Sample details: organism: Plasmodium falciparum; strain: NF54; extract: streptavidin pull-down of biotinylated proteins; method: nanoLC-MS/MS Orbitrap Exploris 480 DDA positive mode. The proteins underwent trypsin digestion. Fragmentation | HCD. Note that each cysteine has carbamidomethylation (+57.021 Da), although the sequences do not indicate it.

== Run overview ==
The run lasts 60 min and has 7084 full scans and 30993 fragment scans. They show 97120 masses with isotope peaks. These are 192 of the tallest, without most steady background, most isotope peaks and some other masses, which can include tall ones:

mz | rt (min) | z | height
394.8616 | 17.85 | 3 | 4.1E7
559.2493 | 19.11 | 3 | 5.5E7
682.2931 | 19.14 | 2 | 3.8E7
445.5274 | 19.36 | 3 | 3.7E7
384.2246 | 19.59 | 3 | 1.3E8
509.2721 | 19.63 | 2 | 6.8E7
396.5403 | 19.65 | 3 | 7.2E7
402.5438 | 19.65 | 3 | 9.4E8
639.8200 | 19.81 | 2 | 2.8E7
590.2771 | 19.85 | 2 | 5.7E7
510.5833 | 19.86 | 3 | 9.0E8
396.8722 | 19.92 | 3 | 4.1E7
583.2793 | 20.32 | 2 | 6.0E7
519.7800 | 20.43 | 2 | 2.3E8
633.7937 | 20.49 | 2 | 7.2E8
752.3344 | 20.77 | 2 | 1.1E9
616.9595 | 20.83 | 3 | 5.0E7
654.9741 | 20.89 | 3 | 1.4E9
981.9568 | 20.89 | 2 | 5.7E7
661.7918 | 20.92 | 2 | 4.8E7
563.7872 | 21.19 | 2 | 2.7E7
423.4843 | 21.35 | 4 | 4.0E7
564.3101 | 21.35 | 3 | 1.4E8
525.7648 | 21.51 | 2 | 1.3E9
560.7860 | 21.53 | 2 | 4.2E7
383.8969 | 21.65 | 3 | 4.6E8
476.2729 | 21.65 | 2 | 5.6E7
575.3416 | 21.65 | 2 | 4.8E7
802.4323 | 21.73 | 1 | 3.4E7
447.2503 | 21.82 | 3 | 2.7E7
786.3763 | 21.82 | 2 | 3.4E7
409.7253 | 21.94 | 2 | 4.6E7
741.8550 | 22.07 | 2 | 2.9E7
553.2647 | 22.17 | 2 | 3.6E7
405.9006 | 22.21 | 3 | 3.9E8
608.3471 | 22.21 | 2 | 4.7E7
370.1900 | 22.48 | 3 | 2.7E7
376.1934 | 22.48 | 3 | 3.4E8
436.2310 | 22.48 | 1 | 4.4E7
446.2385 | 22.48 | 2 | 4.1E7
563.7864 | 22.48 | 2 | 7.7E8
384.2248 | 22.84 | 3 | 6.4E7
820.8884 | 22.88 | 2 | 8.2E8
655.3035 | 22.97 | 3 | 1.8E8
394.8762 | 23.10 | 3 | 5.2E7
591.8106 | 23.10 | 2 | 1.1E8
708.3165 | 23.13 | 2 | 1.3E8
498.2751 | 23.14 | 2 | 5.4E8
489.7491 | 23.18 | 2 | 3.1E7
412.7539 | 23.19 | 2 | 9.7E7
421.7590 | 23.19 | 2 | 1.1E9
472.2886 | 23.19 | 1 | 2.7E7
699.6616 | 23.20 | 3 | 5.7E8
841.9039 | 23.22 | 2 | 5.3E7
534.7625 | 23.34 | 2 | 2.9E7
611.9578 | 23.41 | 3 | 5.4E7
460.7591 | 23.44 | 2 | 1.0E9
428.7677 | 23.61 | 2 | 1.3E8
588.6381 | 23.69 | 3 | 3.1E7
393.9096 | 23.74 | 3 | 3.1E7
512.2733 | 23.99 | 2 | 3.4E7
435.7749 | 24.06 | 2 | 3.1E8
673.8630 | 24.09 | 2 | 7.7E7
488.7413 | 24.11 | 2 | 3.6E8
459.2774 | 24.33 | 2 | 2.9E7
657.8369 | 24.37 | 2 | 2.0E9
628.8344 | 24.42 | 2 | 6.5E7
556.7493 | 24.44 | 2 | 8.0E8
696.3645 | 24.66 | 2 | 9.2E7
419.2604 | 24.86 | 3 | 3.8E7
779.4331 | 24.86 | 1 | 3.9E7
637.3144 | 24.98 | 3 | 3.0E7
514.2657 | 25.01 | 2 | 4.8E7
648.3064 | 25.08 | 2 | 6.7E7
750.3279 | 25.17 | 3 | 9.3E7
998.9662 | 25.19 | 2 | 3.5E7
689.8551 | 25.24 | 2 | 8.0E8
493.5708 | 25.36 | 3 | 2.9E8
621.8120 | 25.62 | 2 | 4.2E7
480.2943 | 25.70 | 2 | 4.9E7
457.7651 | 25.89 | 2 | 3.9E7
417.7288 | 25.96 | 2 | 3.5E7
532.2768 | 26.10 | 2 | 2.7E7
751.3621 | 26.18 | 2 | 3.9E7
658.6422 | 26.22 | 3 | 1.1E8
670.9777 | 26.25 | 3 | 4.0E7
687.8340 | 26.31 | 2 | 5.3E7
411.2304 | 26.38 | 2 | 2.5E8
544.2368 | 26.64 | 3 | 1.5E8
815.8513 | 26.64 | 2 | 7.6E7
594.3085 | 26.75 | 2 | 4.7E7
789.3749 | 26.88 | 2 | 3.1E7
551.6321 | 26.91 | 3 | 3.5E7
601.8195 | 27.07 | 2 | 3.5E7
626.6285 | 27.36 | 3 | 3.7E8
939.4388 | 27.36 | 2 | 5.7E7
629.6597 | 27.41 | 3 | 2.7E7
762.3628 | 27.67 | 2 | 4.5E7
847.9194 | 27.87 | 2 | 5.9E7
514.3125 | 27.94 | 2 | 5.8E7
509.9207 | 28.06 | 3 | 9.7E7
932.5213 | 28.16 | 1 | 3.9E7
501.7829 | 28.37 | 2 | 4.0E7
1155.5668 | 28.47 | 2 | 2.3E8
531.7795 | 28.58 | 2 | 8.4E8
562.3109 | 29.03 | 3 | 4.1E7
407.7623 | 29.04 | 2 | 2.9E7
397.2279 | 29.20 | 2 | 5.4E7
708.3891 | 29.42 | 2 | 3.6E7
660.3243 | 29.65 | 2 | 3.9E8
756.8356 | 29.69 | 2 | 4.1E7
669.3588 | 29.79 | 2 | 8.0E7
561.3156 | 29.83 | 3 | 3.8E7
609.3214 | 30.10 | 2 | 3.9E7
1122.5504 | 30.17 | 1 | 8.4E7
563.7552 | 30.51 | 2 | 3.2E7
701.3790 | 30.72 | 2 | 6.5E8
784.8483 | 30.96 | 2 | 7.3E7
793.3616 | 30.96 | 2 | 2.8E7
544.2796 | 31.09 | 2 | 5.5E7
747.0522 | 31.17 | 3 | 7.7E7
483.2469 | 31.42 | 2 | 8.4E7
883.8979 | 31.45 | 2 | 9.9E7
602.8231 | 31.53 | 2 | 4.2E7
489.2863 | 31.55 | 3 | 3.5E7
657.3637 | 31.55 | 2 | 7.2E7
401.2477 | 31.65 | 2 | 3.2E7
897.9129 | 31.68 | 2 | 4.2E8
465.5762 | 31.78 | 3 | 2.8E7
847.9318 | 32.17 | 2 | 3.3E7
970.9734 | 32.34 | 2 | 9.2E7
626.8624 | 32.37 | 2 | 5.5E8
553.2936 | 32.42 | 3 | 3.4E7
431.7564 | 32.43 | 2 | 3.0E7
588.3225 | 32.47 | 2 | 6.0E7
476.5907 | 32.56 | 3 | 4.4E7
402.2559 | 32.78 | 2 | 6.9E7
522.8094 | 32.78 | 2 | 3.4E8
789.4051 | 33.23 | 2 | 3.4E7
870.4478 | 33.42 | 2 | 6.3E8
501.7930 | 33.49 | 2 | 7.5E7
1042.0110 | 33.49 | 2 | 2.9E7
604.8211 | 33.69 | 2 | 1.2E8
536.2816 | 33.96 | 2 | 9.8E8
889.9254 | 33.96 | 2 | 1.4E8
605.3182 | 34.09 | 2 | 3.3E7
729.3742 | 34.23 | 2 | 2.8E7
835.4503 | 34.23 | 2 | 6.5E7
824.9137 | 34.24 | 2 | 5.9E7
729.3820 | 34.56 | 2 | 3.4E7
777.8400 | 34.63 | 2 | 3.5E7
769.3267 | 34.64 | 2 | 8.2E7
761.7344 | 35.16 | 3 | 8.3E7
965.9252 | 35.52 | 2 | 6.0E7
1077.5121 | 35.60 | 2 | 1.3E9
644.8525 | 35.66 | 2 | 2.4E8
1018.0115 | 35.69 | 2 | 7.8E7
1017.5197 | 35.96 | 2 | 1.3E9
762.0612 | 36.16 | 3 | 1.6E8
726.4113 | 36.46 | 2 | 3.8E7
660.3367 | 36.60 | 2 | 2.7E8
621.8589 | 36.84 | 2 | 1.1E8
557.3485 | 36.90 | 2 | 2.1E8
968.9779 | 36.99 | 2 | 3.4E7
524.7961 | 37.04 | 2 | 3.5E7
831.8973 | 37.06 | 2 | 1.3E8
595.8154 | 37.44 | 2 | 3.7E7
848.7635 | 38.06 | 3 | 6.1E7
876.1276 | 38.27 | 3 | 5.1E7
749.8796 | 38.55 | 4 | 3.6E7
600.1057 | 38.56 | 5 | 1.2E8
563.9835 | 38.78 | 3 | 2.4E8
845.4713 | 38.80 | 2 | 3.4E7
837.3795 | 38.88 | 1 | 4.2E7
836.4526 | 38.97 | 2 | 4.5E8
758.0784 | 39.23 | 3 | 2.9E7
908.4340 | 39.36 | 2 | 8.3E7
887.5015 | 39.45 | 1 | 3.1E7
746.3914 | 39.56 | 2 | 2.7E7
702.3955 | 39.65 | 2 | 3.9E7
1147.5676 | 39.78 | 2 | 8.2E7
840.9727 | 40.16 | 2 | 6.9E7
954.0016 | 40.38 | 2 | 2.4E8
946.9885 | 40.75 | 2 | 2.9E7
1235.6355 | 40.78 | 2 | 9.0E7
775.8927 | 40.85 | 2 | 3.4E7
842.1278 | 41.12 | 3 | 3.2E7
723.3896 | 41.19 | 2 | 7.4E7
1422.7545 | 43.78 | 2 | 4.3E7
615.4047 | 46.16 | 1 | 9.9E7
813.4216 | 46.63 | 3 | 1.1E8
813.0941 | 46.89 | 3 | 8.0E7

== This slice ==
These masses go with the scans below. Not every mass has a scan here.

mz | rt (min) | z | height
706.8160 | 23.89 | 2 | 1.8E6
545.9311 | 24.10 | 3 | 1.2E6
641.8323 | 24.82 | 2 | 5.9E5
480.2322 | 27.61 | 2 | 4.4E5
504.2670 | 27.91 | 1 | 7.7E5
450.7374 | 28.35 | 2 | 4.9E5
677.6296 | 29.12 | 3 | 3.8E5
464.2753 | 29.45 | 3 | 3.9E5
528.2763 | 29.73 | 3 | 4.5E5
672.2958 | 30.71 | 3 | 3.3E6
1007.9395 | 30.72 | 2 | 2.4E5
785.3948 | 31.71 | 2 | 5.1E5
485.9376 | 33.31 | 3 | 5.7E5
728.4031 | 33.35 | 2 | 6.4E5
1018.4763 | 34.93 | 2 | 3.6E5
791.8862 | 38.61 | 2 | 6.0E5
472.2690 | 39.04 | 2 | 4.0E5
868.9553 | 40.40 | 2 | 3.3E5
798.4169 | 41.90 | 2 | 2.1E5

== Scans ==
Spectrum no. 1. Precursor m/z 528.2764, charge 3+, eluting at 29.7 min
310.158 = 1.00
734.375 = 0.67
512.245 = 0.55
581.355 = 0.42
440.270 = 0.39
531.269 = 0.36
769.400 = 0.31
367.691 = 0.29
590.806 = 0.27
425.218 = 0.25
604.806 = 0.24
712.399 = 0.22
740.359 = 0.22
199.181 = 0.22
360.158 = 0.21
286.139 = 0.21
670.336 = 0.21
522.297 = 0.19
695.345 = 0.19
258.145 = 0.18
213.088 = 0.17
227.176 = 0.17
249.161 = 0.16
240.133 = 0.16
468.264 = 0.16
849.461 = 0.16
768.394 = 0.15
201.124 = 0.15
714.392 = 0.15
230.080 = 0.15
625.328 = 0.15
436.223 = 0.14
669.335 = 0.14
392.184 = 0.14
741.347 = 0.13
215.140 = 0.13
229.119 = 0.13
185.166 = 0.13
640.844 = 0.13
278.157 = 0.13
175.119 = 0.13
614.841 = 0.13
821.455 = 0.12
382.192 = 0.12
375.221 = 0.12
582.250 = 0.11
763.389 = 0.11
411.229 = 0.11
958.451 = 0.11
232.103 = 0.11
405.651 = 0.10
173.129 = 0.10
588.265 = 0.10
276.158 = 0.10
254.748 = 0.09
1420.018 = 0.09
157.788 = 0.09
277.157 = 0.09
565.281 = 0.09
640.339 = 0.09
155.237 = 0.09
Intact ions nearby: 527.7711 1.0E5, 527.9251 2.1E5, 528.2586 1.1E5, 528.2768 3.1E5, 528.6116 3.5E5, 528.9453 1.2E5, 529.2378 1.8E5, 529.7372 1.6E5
Fragment matches:
* 276.16 = y2 +EK
* 375.22 = y3 +V
* 522.30 = y4 +F
* 734.38 = y6 +PD
* 367.69 = y6²⁺
* 436.22 = y7²⁺ +H
* 468.26 = b2 +K[Biotin]I
* 581.36 = b3 +I
* 712.40 = b4 +M
* 849.46 = b5 +H
* 531.27 = b7²⁺ +PD
* 604.81 = b8²⁺ +F
* 258.15 = y2-H2O
* 310.16 = y5-H2O²⁺
* 440.27 = a2
* 821.46 = a5
* 360.16 = internal PDF
* 382.19 = internal IMH
Match: K[Biotin]IIMHPDFVEK (90%)

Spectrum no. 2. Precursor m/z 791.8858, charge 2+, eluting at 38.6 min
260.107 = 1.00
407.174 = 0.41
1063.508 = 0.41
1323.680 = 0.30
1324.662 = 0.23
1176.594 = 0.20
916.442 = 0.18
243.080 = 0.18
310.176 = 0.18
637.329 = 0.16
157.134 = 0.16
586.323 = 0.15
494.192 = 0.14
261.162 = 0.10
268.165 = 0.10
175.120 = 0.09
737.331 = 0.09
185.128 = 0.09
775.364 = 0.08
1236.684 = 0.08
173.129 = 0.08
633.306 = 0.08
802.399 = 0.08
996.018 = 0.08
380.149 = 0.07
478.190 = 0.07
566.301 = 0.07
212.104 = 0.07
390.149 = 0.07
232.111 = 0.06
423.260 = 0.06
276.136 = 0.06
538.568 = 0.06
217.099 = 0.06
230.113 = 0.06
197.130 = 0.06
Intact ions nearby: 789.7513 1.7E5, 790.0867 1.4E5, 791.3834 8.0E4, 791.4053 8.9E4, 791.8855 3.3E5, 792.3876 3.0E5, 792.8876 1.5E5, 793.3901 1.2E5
Fragment matches:
* 310.18 = y2 +YK
* 423.26 = y3 +I
* 586.32 = y4 +Y
* 802.40 = y6 +TD
* 916.44 = y7 +N
* 1063.51 = y8 +F
* 1176.59 = y9 +L
* 260.11 = b2 +MQ
* 407.17 = b3 +F
* 243.08 = b2-NH3
* 390.15 = b3-NH3
* 232.11 = a2
* 261.16 = internal FL
* 276.14 = internal QF
* 478.19 = internal FNTD
* 494.19 = internal NTDY
Match: MQFLFNTDYIYK (99%)

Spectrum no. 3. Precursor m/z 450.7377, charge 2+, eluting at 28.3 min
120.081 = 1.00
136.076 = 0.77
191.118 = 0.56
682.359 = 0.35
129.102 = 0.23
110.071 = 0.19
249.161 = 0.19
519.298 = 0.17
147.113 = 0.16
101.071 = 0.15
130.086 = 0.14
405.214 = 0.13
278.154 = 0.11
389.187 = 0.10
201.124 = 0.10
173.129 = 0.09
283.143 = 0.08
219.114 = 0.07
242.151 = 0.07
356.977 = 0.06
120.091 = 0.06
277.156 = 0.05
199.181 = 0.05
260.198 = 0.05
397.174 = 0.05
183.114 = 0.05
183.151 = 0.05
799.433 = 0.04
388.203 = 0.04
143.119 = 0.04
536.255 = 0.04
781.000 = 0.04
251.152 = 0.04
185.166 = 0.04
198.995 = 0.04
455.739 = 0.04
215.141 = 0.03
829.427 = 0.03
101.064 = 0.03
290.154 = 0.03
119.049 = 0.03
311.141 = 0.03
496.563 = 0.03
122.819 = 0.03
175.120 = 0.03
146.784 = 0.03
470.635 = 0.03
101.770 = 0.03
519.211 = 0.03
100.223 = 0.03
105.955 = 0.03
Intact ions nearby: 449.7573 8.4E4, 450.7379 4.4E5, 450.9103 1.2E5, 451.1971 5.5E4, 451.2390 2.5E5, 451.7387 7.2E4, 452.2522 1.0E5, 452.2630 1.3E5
Fragment matches:
* 147.11 = y1 +K
* 278.15 = y2 +M
* 519.30 = y4 +LQ
* 682.36 = y5 +Y
* 829.43 = y6 +F
* 219.11 = b2 +AF
* 129.10 = y1-H2O
* 130.09 = y1-NH3
* 388.20 = y3-H2O
* 389.19 = y3-NH3
* 191.12 = a2
* 242.15 = internal LQ
* 249.16 = internal YL-CO
* 277.16 = internal YL
* 283.14 = internal FY-CO
* 311.14 = internal FY
* 405.21 = internal YLQ
* 536.26 = internal YLQM
* 101.07 = imm(Q)
* 120.08 = imm(F)
* 136.08 = imm(Y)
Match: AFYLQMK (85%); else another sequence or form (15%)

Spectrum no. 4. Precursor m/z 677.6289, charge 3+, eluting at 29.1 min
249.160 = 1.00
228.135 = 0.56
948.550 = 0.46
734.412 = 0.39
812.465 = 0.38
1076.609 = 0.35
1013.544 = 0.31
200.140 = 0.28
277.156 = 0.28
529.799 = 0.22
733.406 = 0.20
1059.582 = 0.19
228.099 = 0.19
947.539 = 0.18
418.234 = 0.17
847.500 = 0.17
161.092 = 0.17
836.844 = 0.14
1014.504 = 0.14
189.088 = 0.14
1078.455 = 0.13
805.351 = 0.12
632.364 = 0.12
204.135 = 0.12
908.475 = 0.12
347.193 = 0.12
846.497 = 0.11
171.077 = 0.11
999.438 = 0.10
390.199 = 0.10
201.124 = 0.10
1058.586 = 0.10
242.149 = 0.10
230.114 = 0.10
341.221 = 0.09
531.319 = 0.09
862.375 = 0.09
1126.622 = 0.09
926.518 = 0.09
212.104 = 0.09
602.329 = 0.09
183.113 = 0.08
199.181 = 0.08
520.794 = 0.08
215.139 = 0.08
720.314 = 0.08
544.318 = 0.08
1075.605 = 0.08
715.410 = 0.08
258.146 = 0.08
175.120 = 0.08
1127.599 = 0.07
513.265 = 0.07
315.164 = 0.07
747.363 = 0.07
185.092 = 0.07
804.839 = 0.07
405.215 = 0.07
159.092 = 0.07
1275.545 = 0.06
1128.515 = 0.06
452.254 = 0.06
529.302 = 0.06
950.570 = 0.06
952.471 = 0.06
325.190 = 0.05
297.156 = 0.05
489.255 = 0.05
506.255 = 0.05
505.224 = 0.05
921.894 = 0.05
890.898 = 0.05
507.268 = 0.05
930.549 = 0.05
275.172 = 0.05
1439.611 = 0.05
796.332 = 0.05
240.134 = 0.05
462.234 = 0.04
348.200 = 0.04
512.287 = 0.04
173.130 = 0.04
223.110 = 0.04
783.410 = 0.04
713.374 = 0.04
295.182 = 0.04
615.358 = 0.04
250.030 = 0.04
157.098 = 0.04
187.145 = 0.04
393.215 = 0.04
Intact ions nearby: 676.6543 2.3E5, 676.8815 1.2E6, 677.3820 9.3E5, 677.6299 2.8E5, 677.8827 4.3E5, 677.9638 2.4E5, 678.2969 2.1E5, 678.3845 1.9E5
Fragment matches:
* 204.14 = y2 +GK
* 390.20 = y4 +GE
* 505.22 = y5 +D
* 747.36 = y7 +LE
* 862.38 = y8 +D
* 999.44 = y9 +H
* 1275.55 = y11 +FE
* 836.84 = y14²⁺ +SM[Oxidation]Y
* 921.89 = y16²⁺ +GI
* 189.09 = b2 +ST
* 315.16 = y3-H2O
* 804.84 = y14-CH4SO²⁺
* 171.08 = b2-H2O
* 228.10 = b3-H2O
* 161.09 = a2
Match: STGISM[Oxidation]YFEHDLEDGEGK (90%)
Probably co-isolated: LNISNPLNNVQK (2+, m/z 677.38): b2 228.14, y2 275.17, b3 341.22, y5 602.33, y6 715.41, y7 812.47, y9 1013.54, y10 1126.62

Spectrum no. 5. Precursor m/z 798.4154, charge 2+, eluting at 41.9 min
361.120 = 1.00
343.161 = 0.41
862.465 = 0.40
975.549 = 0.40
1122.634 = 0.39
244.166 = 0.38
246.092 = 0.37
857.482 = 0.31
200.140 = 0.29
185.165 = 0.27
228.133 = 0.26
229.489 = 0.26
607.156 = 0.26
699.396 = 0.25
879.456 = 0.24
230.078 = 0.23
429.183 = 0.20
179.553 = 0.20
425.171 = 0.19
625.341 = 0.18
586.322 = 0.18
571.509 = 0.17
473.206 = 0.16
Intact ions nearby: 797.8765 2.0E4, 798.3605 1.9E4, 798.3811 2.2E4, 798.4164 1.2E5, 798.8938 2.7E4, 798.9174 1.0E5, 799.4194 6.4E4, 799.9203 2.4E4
Fragment matches:
* 244.17 = y2 +PK
* 586.32 = y5 +DNI
* 699.40 = y6 +I
* 862.47 = y7 +Y
* 975.55 = y8 +L
* 1122.63 = y9 +F
* 246.09 = b2 +MN
* 361.12 = b3 +D
* 200.14 = internal NI-CO
* 228.13 = internal NI
* 230.08 = internal ND
* 343.16 = internal NDL
Match: MNDLFLYIDNIPK (99%)

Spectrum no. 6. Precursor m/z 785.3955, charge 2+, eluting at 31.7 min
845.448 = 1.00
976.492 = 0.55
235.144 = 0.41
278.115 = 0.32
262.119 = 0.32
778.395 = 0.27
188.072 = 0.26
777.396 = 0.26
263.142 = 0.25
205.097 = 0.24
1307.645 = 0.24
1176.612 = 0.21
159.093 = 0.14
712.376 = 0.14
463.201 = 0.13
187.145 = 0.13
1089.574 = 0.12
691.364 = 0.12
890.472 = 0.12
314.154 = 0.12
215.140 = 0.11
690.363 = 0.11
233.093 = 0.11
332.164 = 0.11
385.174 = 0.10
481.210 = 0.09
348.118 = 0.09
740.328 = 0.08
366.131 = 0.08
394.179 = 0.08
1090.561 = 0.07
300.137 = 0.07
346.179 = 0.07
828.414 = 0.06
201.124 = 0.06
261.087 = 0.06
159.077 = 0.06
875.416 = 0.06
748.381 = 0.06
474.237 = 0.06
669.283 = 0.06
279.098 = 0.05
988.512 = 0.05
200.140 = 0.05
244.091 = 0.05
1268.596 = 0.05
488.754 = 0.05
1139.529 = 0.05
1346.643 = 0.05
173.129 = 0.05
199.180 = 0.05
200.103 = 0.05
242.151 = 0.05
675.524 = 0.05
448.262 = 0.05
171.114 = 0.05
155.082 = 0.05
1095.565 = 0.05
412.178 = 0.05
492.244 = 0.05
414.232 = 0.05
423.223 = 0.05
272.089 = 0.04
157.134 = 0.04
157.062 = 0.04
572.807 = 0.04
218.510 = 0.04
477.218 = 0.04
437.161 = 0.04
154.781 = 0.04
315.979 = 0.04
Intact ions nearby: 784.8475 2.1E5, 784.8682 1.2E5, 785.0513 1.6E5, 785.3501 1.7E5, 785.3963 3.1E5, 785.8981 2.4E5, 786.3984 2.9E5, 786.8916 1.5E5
Fragment matches:
* 691.36 = y7
* 748.38 = y8 +G
* 845.45 = y9 +P
* 423.22 = y9²⁺
* 976.49 = y10 +M
* 488.75 = y10²⁺
* 1089.57 = y11 +I
* 1176.61 = y12 +S
* 1307.65 = y13 +M
* 263.14 = b2 +YV
* 394.18 = b3 +M
* 481.21 = b4 +S
* 474.24 = y5-NH3
* 828.41 = y9-NH3
* 463.20 = b4-H2O
* 235.14 = a2
* 155.08 = internal PG
* 159.08 = internal GT
* 173.13 = internal SI-CO
* 201.12 = internal SI
* 314.15 = internal MSI-H2O
* 332.16 = internal MSI
Match: YVMSIMPGTVSATGR (99%)

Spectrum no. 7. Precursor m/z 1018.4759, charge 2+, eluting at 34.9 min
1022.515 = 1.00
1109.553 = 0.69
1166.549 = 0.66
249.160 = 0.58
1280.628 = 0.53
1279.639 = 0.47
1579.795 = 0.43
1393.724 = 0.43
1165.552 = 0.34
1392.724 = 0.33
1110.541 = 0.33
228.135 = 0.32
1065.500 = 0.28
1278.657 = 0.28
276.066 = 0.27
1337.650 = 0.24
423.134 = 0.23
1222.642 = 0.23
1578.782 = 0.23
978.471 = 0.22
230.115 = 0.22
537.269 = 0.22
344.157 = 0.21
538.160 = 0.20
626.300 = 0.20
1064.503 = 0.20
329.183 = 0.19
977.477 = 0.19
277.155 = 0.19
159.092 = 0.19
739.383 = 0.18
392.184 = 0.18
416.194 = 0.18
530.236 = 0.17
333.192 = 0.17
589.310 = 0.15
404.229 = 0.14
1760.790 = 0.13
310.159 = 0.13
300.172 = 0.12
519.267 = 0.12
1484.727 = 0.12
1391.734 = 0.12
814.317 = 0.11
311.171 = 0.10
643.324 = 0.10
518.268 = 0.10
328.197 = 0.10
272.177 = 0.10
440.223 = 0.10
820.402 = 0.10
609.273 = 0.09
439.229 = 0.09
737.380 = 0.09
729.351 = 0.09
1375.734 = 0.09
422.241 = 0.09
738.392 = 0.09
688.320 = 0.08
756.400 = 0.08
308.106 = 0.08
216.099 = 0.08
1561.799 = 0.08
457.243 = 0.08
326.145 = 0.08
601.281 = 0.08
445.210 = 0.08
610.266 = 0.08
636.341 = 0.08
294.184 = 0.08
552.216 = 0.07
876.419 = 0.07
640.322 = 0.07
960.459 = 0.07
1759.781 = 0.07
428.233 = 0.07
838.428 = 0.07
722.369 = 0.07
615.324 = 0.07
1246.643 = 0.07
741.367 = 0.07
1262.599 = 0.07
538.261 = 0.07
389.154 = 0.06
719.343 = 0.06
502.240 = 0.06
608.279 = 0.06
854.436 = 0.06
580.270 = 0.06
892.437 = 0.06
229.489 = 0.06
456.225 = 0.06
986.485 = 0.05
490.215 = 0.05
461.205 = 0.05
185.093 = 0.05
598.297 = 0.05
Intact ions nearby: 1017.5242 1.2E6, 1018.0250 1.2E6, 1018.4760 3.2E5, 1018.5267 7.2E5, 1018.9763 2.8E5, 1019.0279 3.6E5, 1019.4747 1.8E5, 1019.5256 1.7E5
Fragment matches:
* 294.18 = y2 +FK
* 422.24 = y3 +Q
* 537.27 = y4 +D
* 636.34 = y5 +V
* 737.38 = y6 +T
* 838.43 = y7 +T
* 1022.52 = y9 +PS
* 1109.55 = y10 +S
* 1222.64 = y11 +L
* 1337.65 = y12 +D
* 1484.73 = y13 +F
* 1759.78 = y15 +DC
* 277.16 = b2 +YI
* 392.18 = b3 +D
* 552.22 = b4 +C
* 814.32 = b6 +FD
* 249.16 = a2
* 423.13 = internal DCF
* 538.16 = internal DCFD
* 601.28 = internal PSTTVD
* 1760.79 = y15+i
Match: YIDCFDLSPSTTVDQFK (99%)
Probably co-isolated: INTQWLLTSGTTEANAWK (2+, m/z 1017.52): b2 228.14, b3 329.18, y2 333.19, y3 404.23, b4 457.24, y5 589.31, b5 643.32, y9 977.48, y10 1064.50, y11 1165.55

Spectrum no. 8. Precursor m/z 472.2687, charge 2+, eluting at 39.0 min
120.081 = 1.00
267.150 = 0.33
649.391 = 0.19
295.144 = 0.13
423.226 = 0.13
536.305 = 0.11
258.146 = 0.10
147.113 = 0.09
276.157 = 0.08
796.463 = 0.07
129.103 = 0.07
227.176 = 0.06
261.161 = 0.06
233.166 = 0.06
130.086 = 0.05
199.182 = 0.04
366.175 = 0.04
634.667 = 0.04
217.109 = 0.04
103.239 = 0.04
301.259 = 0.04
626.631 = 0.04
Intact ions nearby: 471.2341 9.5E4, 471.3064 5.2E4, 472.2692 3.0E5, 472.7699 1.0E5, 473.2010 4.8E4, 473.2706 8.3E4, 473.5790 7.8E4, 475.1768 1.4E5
Fragment matches:
* 147.11 = y1 +K
* 276.16 = y2 +E
* 423.23 = y3 +F
* 536.31 = y4 +L
* 649.39 = y5 +I
* 796.46 = y6 +F
* 295.14 = b2 +FF
* 129.10 = y1-H2O
* 130.09 = y1-NH3
* 258.15 = y2-H2O
* 267.15 = a2
* 199.18 = internal IL-CO
* 227.18 = internal IL
* 233.17 = internal FI-CO
* 261.16 = internal FI
* 120.08 = imm(F)
Match: FFILFEK (98%)

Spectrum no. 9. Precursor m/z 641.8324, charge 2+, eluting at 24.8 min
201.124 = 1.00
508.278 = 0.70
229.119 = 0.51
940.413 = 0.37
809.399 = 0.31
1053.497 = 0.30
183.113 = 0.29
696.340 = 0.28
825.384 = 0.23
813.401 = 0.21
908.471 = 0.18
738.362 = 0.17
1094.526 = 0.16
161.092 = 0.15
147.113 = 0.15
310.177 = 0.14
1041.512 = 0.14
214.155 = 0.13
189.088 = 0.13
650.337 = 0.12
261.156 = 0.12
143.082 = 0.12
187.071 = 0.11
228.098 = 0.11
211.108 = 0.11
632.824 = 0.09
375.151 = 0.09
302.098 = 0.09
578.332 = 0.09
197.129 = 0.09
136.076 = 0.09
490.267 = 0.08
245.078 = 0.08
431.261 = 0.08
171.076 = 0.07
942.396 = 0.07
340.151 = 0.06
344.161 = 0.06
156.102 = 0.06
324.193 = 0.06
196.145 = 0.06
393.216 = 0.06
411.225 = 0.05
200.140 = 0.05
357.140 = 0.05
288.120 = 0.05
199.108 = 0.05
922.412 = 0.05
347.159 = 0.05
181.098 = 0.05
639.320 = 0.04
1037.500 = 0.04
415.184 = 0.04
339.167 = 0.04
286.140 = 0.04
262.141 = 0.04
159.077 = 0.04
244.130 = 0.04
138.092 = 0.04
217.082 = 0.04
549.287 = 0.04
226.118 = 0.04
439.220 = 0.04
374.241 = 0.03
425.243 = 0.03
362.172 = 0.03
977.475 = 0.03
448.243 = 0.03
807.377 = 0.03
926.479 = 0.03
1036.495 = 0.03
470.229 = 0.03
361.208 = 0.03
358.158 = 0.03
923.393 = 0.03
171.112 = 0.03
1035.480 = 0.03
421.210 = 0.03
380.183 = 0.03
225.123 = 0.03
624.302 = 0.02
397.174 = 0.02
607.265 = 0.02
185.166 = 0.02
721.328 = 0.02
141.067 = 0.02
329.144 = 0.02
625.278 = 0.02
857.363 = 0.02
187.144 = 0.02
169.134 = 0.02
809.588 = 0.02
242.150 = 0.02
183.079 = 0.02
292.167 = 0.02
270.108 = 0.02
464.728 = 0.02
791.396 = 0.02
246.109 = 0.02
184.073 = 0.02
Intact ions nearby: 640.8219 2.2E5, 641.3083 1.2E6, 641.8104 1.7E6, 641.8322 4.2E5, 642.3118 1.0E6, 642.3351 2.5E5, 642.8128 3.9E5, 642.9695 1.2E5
Fragment matches:
* 147.11 = y1 +K
* 262.14 = y2 +D
* 361.21 = y3 +V
* 448.24 = y4 +S
* 549.29 = y5 +T
* 650.34 = y6 +T
* 813.40 = y7 +Y
* 926.48 = y8 +I
* 1041.51 = y9 +D
* 242.15 = b2 +QI
* 244.13 = y2-H2O
* 908.47 = y8-H2O
* 225.12 = b2-NH3
* 339.17 = b3-H2O
* 340.15 = b3-NH3
* 214.16 = a2
* 632.82 = p-H2O²⁺
* 136.08 = imm(Y)
Match: QIDIYTTSVDK (99%)
Probably co-isolated: EVLDEGMPTYK (2+, m/z 641.31): b2 229.12, y2 310.18, y3 411.23, y4 508.28, y5 639.32, y6 696.34, y7 825.38, y8 940.41, y9 1053.50

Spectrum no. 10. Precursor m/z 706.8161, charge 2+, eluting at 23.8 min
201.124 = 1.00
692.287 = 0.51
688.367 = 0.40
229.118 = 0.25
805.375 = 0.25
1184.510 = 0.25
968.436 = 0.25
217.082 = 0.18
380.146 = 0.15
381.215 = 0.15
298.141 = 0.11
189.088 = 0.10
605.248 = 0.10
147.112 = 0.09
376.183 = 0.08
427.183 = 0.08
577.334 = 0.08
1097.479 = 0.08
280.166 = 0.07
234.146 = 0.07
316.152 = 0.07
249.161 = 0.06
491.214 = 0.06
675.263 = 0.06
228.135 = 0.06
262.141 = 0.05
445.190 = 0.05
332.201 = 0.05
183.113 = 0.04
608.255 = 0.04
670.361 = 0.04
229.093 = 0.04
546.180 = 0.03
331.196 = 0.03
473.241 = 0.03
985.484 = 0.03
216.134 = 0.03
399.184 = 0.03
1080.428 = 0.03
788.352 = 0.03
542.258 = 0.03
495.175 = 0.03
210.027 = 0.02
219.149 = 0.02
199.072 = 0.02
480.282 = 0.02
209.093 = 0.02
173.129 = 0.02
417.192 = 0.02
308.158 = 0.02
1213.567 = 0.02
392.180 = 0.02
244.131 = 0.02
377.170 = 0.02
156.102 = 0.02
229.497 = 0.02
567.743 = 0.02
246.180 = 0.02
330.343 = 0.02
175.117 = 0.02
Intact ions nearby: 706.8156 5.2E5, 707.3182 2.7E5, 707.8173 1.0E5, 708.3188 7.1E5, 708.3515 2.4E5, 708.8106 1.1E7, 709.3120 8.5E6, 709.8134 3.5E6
Fragment matches:
* 147.11 = y1 +K
* 262.14 = y2 +D
* 376.18 = y3 +N
* 491.21 = y4 +D
* 605.25 = y5 +N
* 692.29 = y6 +S
* 805.38 = y7 +I
* 968.44 = y8 +Y
* 1097.48 = y9 +E
* 1184.51 = y10 +S
* 229.12 = b2 +DI
* 316.15 = b3 +S
* 445.19 = b4 +E
* 608.26 = b5 +Y
* 244.13 = y2-H2O
* 675.26 = y6-NH3
* 788.35 = y7-NH3
* 298.14 = b3-H2O
* 427.18 = b4-H2O
* 201.12 = a2
* 189.09 = internal SE-CO
* 199.07 = internal SE-H2O
* 217.08 = internal SE
* 380.15 = internal SEY
Match: DISEYISNDNDK (99%)

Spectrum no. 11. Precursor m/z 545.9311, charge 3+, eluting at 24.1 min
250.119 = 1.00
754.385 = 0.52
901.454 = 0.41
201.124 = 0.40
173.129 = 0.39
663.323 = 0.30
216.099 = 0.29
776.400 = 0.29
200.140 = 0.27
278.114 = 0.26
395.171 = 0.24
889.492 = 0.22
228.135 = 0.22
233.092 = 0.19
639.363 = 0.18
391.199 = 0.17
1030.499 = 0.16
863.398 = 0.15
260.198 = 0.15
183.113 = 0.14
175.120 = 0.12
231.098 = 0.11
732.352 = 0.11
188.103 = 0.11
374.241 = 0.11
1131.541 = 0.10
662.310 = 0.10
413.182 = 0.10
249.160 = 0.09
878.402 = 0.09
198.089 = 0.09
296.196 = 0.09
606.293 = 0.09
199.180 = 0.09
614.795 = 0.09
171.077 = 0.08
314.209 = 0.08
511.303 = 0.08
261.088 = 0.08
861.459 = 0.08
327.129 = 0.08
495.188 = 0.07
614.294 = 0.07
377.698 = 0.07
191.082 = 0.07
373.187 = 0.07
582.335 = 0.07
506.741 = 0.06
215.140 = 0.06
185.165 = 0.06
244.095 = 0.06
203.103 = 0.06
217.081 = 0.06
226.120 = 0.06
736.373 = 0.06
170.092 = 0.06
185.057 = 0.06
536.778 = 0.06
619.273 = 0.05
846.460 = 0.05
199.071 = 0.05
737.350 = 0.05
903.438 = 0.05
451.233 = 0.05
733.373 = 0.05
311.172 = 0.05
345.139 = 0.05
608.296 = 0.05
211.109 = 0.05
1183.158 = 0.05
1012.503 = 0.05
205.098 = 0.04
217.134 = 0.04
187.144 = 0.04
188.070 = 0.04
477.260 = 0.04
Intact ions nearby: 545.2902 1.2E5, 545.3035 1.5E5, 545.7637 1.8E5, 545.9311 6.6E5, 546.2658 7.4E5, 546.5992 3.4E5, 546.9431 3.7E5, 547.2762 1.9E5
Fragment matches:
* 260.20 = y2 +LK
* 374.24 = y3 +N
* 511.30 = y4 +H
* 582.34 = y5 +A
* 639.36 = y6 +G
* 754.39 = y7 +N[Deamidated]
* 377.70 = y7²⁺
* 901.45 = y8 +F
* 451.23 = y8²⁺
* 1030.50 = y9 +E
* 1131.54 = y10 +T
* 278.11 = b2 +NY
* 391.20 = b3 +I
* 606.29 = b5 +NT
* 737.35 = y7-NH3
* 1012.50 = y9-H2O
* 506.74 = y9-H2O²⁺
* 614.29 = y11-H2O²⁺
* 614.80 = y11-NH3²⁺
* 261.09 = b2-NH3
* 373.19 = b3-H2O
* 250.12 = a2
* 244.10 = internal N[Deamidated]GA
* 327.13 = internal NTE-H2O
* 345.14 = internal NTE
Match: NYINTEFN[Deamidated]GAHNLK (99%)

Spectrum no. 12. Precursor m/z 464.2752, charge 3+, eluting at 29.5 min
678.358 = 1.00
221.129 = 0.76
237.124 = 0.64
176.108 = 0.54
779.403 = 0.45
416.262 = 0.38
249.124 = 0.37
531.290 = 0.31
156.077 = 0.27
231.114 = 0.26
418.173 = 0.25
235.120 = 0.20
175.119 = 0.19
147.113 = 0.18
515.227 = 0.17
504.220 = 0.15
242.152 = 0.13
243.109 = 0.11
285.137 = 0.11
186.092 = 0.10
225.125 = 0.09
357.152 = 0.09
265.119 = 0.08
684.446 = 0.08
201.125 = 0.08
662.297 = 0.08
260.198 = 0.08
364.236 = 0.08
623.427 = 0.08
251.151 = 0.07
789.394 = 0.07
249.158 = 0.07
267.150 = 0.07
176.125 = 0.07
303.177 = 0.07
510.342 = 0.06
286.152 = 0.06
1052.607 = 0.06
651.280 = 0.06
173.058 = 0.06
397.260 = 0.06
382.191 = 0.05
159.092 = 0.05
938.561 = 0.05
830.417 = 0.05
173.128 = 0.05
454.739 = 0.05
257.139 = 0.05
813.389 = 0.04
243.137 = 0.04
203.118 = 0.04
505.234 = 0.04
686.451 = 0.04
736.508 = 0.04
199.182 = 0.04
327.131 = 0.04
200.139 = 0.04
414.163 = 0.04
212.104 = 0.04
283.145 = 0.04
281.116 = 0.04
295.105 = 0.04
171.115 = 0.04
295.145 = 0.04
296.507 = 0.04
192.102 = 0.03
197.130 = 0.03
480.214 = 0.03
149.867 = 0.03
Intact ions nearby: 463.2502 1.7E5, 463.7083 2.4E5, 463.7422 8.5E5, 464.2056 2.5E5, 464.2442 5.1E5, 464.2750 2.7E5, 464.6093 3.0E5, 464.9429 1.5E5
Fragment matches:
* 147.11 = y1 +K
* 260.20 = y2 +I
* 397.26 = y3 +H
* 510.34 = y4 +L
* 623.43 = y5 +I
* 736.51 = y6 +I
* 938.56 = y8 +DS
* 1052.61 = y9 +N
* 242.15 = b2 +IQ
* 225.13 = b2-NH3
Match: IQPNDSIILHIK (90%)
Probably co-isolated: FTFDLQR (2+, m/z 463.74): y1 175.12, b2 249.12, y2 303.18, y3 416.26, y4 531.29, y5 678.36, y6 779.40

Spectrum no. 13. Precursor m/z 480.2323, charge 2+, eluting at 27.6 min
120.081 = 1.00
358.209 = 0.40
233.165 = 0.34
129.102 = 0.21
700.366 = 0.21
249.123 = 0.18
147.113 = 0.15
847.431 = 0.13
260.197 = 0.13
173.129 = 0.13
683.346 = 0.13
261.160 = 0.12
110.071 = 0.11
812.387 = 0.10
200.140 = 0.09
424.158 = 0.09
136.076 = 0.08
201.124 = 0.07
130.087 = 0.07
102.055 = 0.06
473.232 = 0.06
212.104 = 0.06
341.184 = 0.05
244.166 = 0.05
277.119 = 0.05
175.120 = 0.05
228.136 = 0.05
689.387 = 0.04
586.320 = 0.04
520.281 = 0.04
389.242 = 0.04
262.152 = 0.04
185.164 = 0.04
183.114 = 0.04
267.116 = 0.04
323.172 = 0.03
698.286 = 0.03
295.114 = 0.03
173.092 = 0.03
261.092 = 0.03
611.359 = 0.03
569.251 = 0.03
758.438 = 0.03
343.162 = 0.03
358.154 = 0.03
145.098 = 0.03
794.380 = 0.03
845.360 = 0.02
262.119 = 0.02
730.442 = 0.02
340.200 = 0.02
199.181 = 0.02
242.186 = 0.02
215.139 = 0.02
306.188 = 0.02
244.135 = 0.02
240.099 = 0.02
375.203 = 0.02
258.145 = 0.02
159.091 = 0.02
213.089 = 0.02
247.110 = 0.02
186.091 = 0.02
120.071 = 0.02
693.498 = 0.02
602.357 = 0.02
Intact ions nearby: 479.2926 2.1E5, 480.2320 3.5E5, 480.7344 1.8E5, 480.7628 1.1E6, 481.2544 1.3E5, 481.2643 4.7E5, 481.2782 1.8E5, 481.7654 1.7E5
Fragment matches:
* 147.11 = y1 +K
* 260.20 = y2 +L
* 389.24 = y3 +E
* 520.28 = y4 +M
* 683.35 = y5 +Y
* 812.39 = y6 +E
* 277.12 = b2 +FE
* 129.10 = y1-H2O
* 130.09 = y1-NH3
* 242.19 = y2-H2O
* 794.38 = y6-H2O
* 249.12 = a2
* 424.16 = internal EYM
* 102.06 = imm(E)
* 120.08 = imm(F)
* 136.08 = imm(Y)
Match: FEYMELK (99%)

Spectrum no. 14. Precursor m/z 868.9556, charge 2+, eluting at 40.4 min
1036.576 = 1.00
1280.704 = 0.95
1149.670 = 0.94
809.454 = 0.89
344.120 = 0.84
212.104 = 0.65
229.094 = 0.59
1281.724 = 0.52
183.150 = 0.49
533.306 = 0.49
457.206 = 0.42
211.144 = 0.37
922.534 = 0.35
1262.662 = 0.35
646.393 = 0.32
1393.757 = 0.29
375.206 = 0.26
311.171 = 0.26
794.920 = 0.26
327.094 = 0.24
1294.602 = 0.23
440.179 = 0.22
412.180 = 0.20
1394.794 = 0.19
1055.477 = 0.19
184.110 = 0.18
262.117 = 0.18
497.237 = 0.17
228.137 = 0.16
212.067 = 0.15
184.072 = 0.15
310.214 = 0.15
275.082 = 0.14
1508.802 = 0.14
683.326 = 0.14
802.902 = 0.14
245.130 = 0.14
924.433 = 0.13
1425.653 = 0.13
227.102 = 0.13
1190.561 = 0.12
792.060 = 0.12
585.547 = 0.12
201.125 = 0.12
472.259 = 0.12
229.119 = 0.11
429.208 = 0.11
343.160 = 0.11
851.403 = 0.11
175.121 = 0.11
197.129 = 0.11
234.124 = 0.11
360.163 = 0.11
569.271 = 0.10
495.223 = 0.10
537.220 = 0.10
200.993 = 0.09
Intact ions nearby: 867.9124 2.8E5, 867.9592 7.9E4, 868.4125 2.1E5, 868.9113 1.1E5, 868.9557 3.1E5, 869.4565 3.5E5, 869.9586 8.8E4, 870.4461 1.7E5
Fragment matches:
* 175.12 = y1 +R
* 533.31 = y5
* 646.39 = y6 +I
* 809.45 = y7 +Y
* 922.53 = y8 +I
* 1036.58 = y9 +N
* 1149.67 = y10 +L
* 1280.70 = y11 +M
* 1508.80 = y13 +DL
* 229.09 = b2 +NN
* 344.12 = b3 +D
* 457.21 = b4 +L
* 212.07 = b2-NH3
* 327.09 = b3-NH3
* 440.18 = b4-NH3
* 683.33 = b6-H2O
* 429.21 = a4
* 201.13 = internal SI
* 228.14 = internal LN
* 229.12 = internal DL
* 343.16 = internal NDL
* 472.26 = internal LMLN
Match: NNDLMLNIYIGSITR (99%)

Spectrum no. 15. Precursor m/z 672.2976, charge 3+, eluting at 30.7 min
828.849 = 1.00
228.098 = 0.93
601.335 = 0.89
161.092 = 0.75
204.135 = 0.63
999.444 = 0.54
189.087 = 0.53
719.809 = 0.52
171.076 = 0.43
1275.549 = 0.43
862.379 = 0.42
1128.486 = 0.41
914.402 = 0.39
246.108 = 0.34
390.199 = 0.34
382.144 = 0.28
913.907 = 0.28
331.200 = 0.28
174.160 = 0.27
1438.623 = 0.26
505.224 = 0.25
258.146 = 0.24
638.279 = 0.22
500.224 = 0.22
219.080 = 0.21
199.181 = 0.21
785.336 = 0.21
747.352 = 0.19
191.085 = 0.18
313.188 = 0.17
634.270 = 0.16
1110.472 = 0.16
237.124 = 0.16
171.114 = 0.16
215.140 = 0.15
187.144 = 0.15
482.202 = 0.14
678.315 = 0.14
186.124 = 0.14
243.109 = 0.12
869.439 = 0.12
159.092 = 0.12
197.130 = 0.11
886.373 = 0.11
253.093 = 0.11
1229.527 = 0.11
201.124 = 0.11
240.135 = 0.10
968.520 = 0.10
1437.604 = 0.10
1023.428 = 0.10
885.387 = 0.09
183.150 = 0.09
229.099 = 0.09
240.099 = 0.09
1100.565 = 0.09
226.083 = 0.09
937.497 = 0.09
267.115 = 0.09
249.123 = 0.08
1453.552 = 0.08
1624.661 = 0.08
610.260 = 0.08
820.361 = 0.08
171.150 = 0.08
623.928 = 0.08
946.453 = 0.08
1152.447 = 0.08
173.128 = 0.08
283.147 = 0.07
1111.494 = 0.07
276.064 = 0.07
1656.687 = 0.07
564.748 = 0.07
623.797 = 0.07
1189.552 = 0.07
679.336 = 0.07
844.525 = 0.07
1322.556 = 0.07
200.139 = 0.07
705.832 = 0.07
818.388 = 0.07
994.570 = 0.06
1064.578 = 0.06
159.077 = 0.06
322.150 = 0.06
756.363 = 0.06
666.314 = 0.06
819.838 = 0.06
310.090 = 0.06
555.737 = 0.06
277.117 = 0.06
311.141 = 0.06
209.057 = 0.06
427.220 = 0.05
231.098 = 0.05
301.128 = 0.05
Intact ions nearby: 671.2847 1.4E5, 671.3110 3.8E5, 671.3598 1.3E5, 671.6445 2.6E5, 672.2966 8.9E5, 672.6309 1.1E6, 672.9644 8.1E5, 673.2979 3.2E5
Relative to scan 4, the neutral mass is about 15.99 Da lighter. Recurring here: that scan's b2, y2, y4, y5, y7, y8, y9 and y11. Shifted by that mass, divided by the ion's charge: that scan's y14²⁺ to 828.85, y16²⁺ to 913.91.
Fragment matches:
* 204.14 = y2 +GK
* 390.20 = y4 +GE
* 505.22 = y5 +D
* 634.27 = y6 +E
* 747.35 = y7 +L
* 862.38 = y8 +D
* 999.44 = y9 +H
* 500.22 = y9²⁺
* 1128.49 = y10 +E
* 564.75 = y10²⁺
* 1275.55 = y11 +F
* 638.28 = y11²⁺
* 1438.62 = y12 +Y
* 719.81 = y12²⁺
* 785.34 = y13²⁺ +M
* 1656.69 = y14 +S
* 828.85 = y14²⁺
* 885.39 = y15²⁺ +I
* 913.91 = y16²⁺ +G
* 189.09 = b2 +ST
* 246.11 = b3 +G
* 186.12 = y2-H2O
* 1110.47 = y10-H2O
* 555.74 = y10-H2O²⁺
* 819.84 = y14-H2O²⁺
* 171.08 = b2-H2O
* 228.10 = b3-H2O
* 161.09 = a2
* 159.08 = internal TG
* 171.11 = internal GI
* 173.13 = internal IS-CO
* 191.09 = internal SM-CO
* 201.12 = internal IS
* 219.08 = internal SM
* 240.14 = internal GIS-H2O
* 249.12 = internal FE-CO
* 253.09 = internal HD
* 258.15 = internal GIS
* 277.12 = internal FE
* 283.15 = internal YF-CO
* 311.14 = internal YF
* 382.14 = internal SMY
* 914.40 = y16²⁺+i
Match: STGISMYFEHDLEDGEGK (99%)

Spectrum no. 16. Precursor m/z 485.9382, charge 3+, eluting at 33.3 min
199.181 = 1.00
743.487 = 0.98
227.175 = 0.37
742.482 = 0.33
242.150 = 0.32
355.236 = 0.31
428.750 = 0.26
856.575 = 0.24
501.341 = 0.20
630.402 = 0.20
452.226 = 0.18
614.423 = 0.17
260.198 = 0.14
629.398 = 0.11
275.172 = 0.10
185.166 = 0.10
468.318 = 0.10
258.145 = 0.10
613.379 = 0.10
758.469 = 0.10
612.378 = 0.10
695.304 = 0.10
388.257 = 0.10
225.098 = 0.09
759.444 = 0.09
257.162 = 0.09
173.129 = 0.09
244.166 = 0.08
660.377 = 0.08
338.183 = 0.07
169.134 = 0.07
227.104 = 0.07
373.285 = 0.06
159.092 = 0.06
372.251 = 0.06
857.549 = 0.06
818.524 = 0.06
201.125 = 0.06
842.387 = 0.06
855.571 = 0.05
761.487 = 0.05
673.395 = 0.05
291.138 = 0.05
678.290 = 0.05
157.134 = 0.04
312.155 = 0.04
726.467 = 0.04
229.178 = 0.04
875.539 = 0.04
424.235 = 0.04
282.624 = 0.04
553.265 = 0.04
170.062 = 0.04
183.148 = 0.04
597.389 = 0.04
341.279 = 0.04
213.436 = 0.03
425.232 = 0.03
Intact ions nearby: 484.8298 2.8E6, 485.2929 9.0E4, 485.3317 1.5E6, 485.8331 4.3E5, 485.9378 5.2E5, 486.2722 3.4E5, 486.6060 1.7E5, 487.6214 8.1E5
Fragment matches:
* 260.20 = y2 +IK
* 373.29 = y3 +I
* 501.34 = y4 +Q
* 614.42 = y5 +L
* 761.49 = y6 +F
* 818.52 = y7 +G
* 875.54 = y8 +G
* 225.10 = b2 +HS
* 338.18 = b3 +L
* 452.23 = b4 +N
* 291.14 = b5²⁺ +E
* 695.30 = b7 +GG
* 842.39 = b8 +F
* 597.39 = y5-NH3
* 282.62 = b5-NH3²⁺
* 678.29 = b7-NH3
Match: HSLNEGGFLQIIK (99%)

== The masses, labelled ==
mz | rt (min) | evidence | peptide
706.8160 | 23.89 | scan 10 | DISEYISNDNDK
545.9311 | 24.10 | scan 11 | NYINTEFN[Deamidated]GAHNLK
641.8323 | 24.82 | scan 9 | QIDIYTTSVDK
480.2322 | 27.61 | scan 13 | FEYMELK
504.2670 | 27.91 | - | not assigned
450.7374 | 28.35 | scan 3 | AFYLQMK
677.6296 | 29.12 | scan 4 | STGISM[Oxidation]YFEHDLEDGEGK
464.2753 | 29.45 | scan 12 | IQPNDSIILHIK
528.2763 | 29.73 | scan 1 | K[Biotin]IIMHPDFVEK
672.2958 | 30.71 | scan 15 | STGISMYFEHDLEDGEGK
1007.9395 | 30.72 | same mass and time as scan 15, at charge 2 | STGISMYFEHDLEDGEGK
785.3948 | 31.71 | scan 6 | YVMSIMPGTVSATGR
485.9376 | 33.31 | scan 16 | HSLNEGGFLQIIK
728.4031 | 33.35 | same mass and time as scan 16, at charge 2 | HSLNEGGFLQIIK
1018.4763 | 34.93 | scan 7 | YIDCFDLSPSTTVDQFK
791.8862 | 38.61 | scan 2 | MQFLFNTDYIYK
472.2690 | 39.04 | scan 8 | FFILFEK
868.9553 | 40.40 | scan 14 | NNDLMLNIYIGSITR
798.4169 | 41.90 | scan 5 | MNDLFLYIDNIPK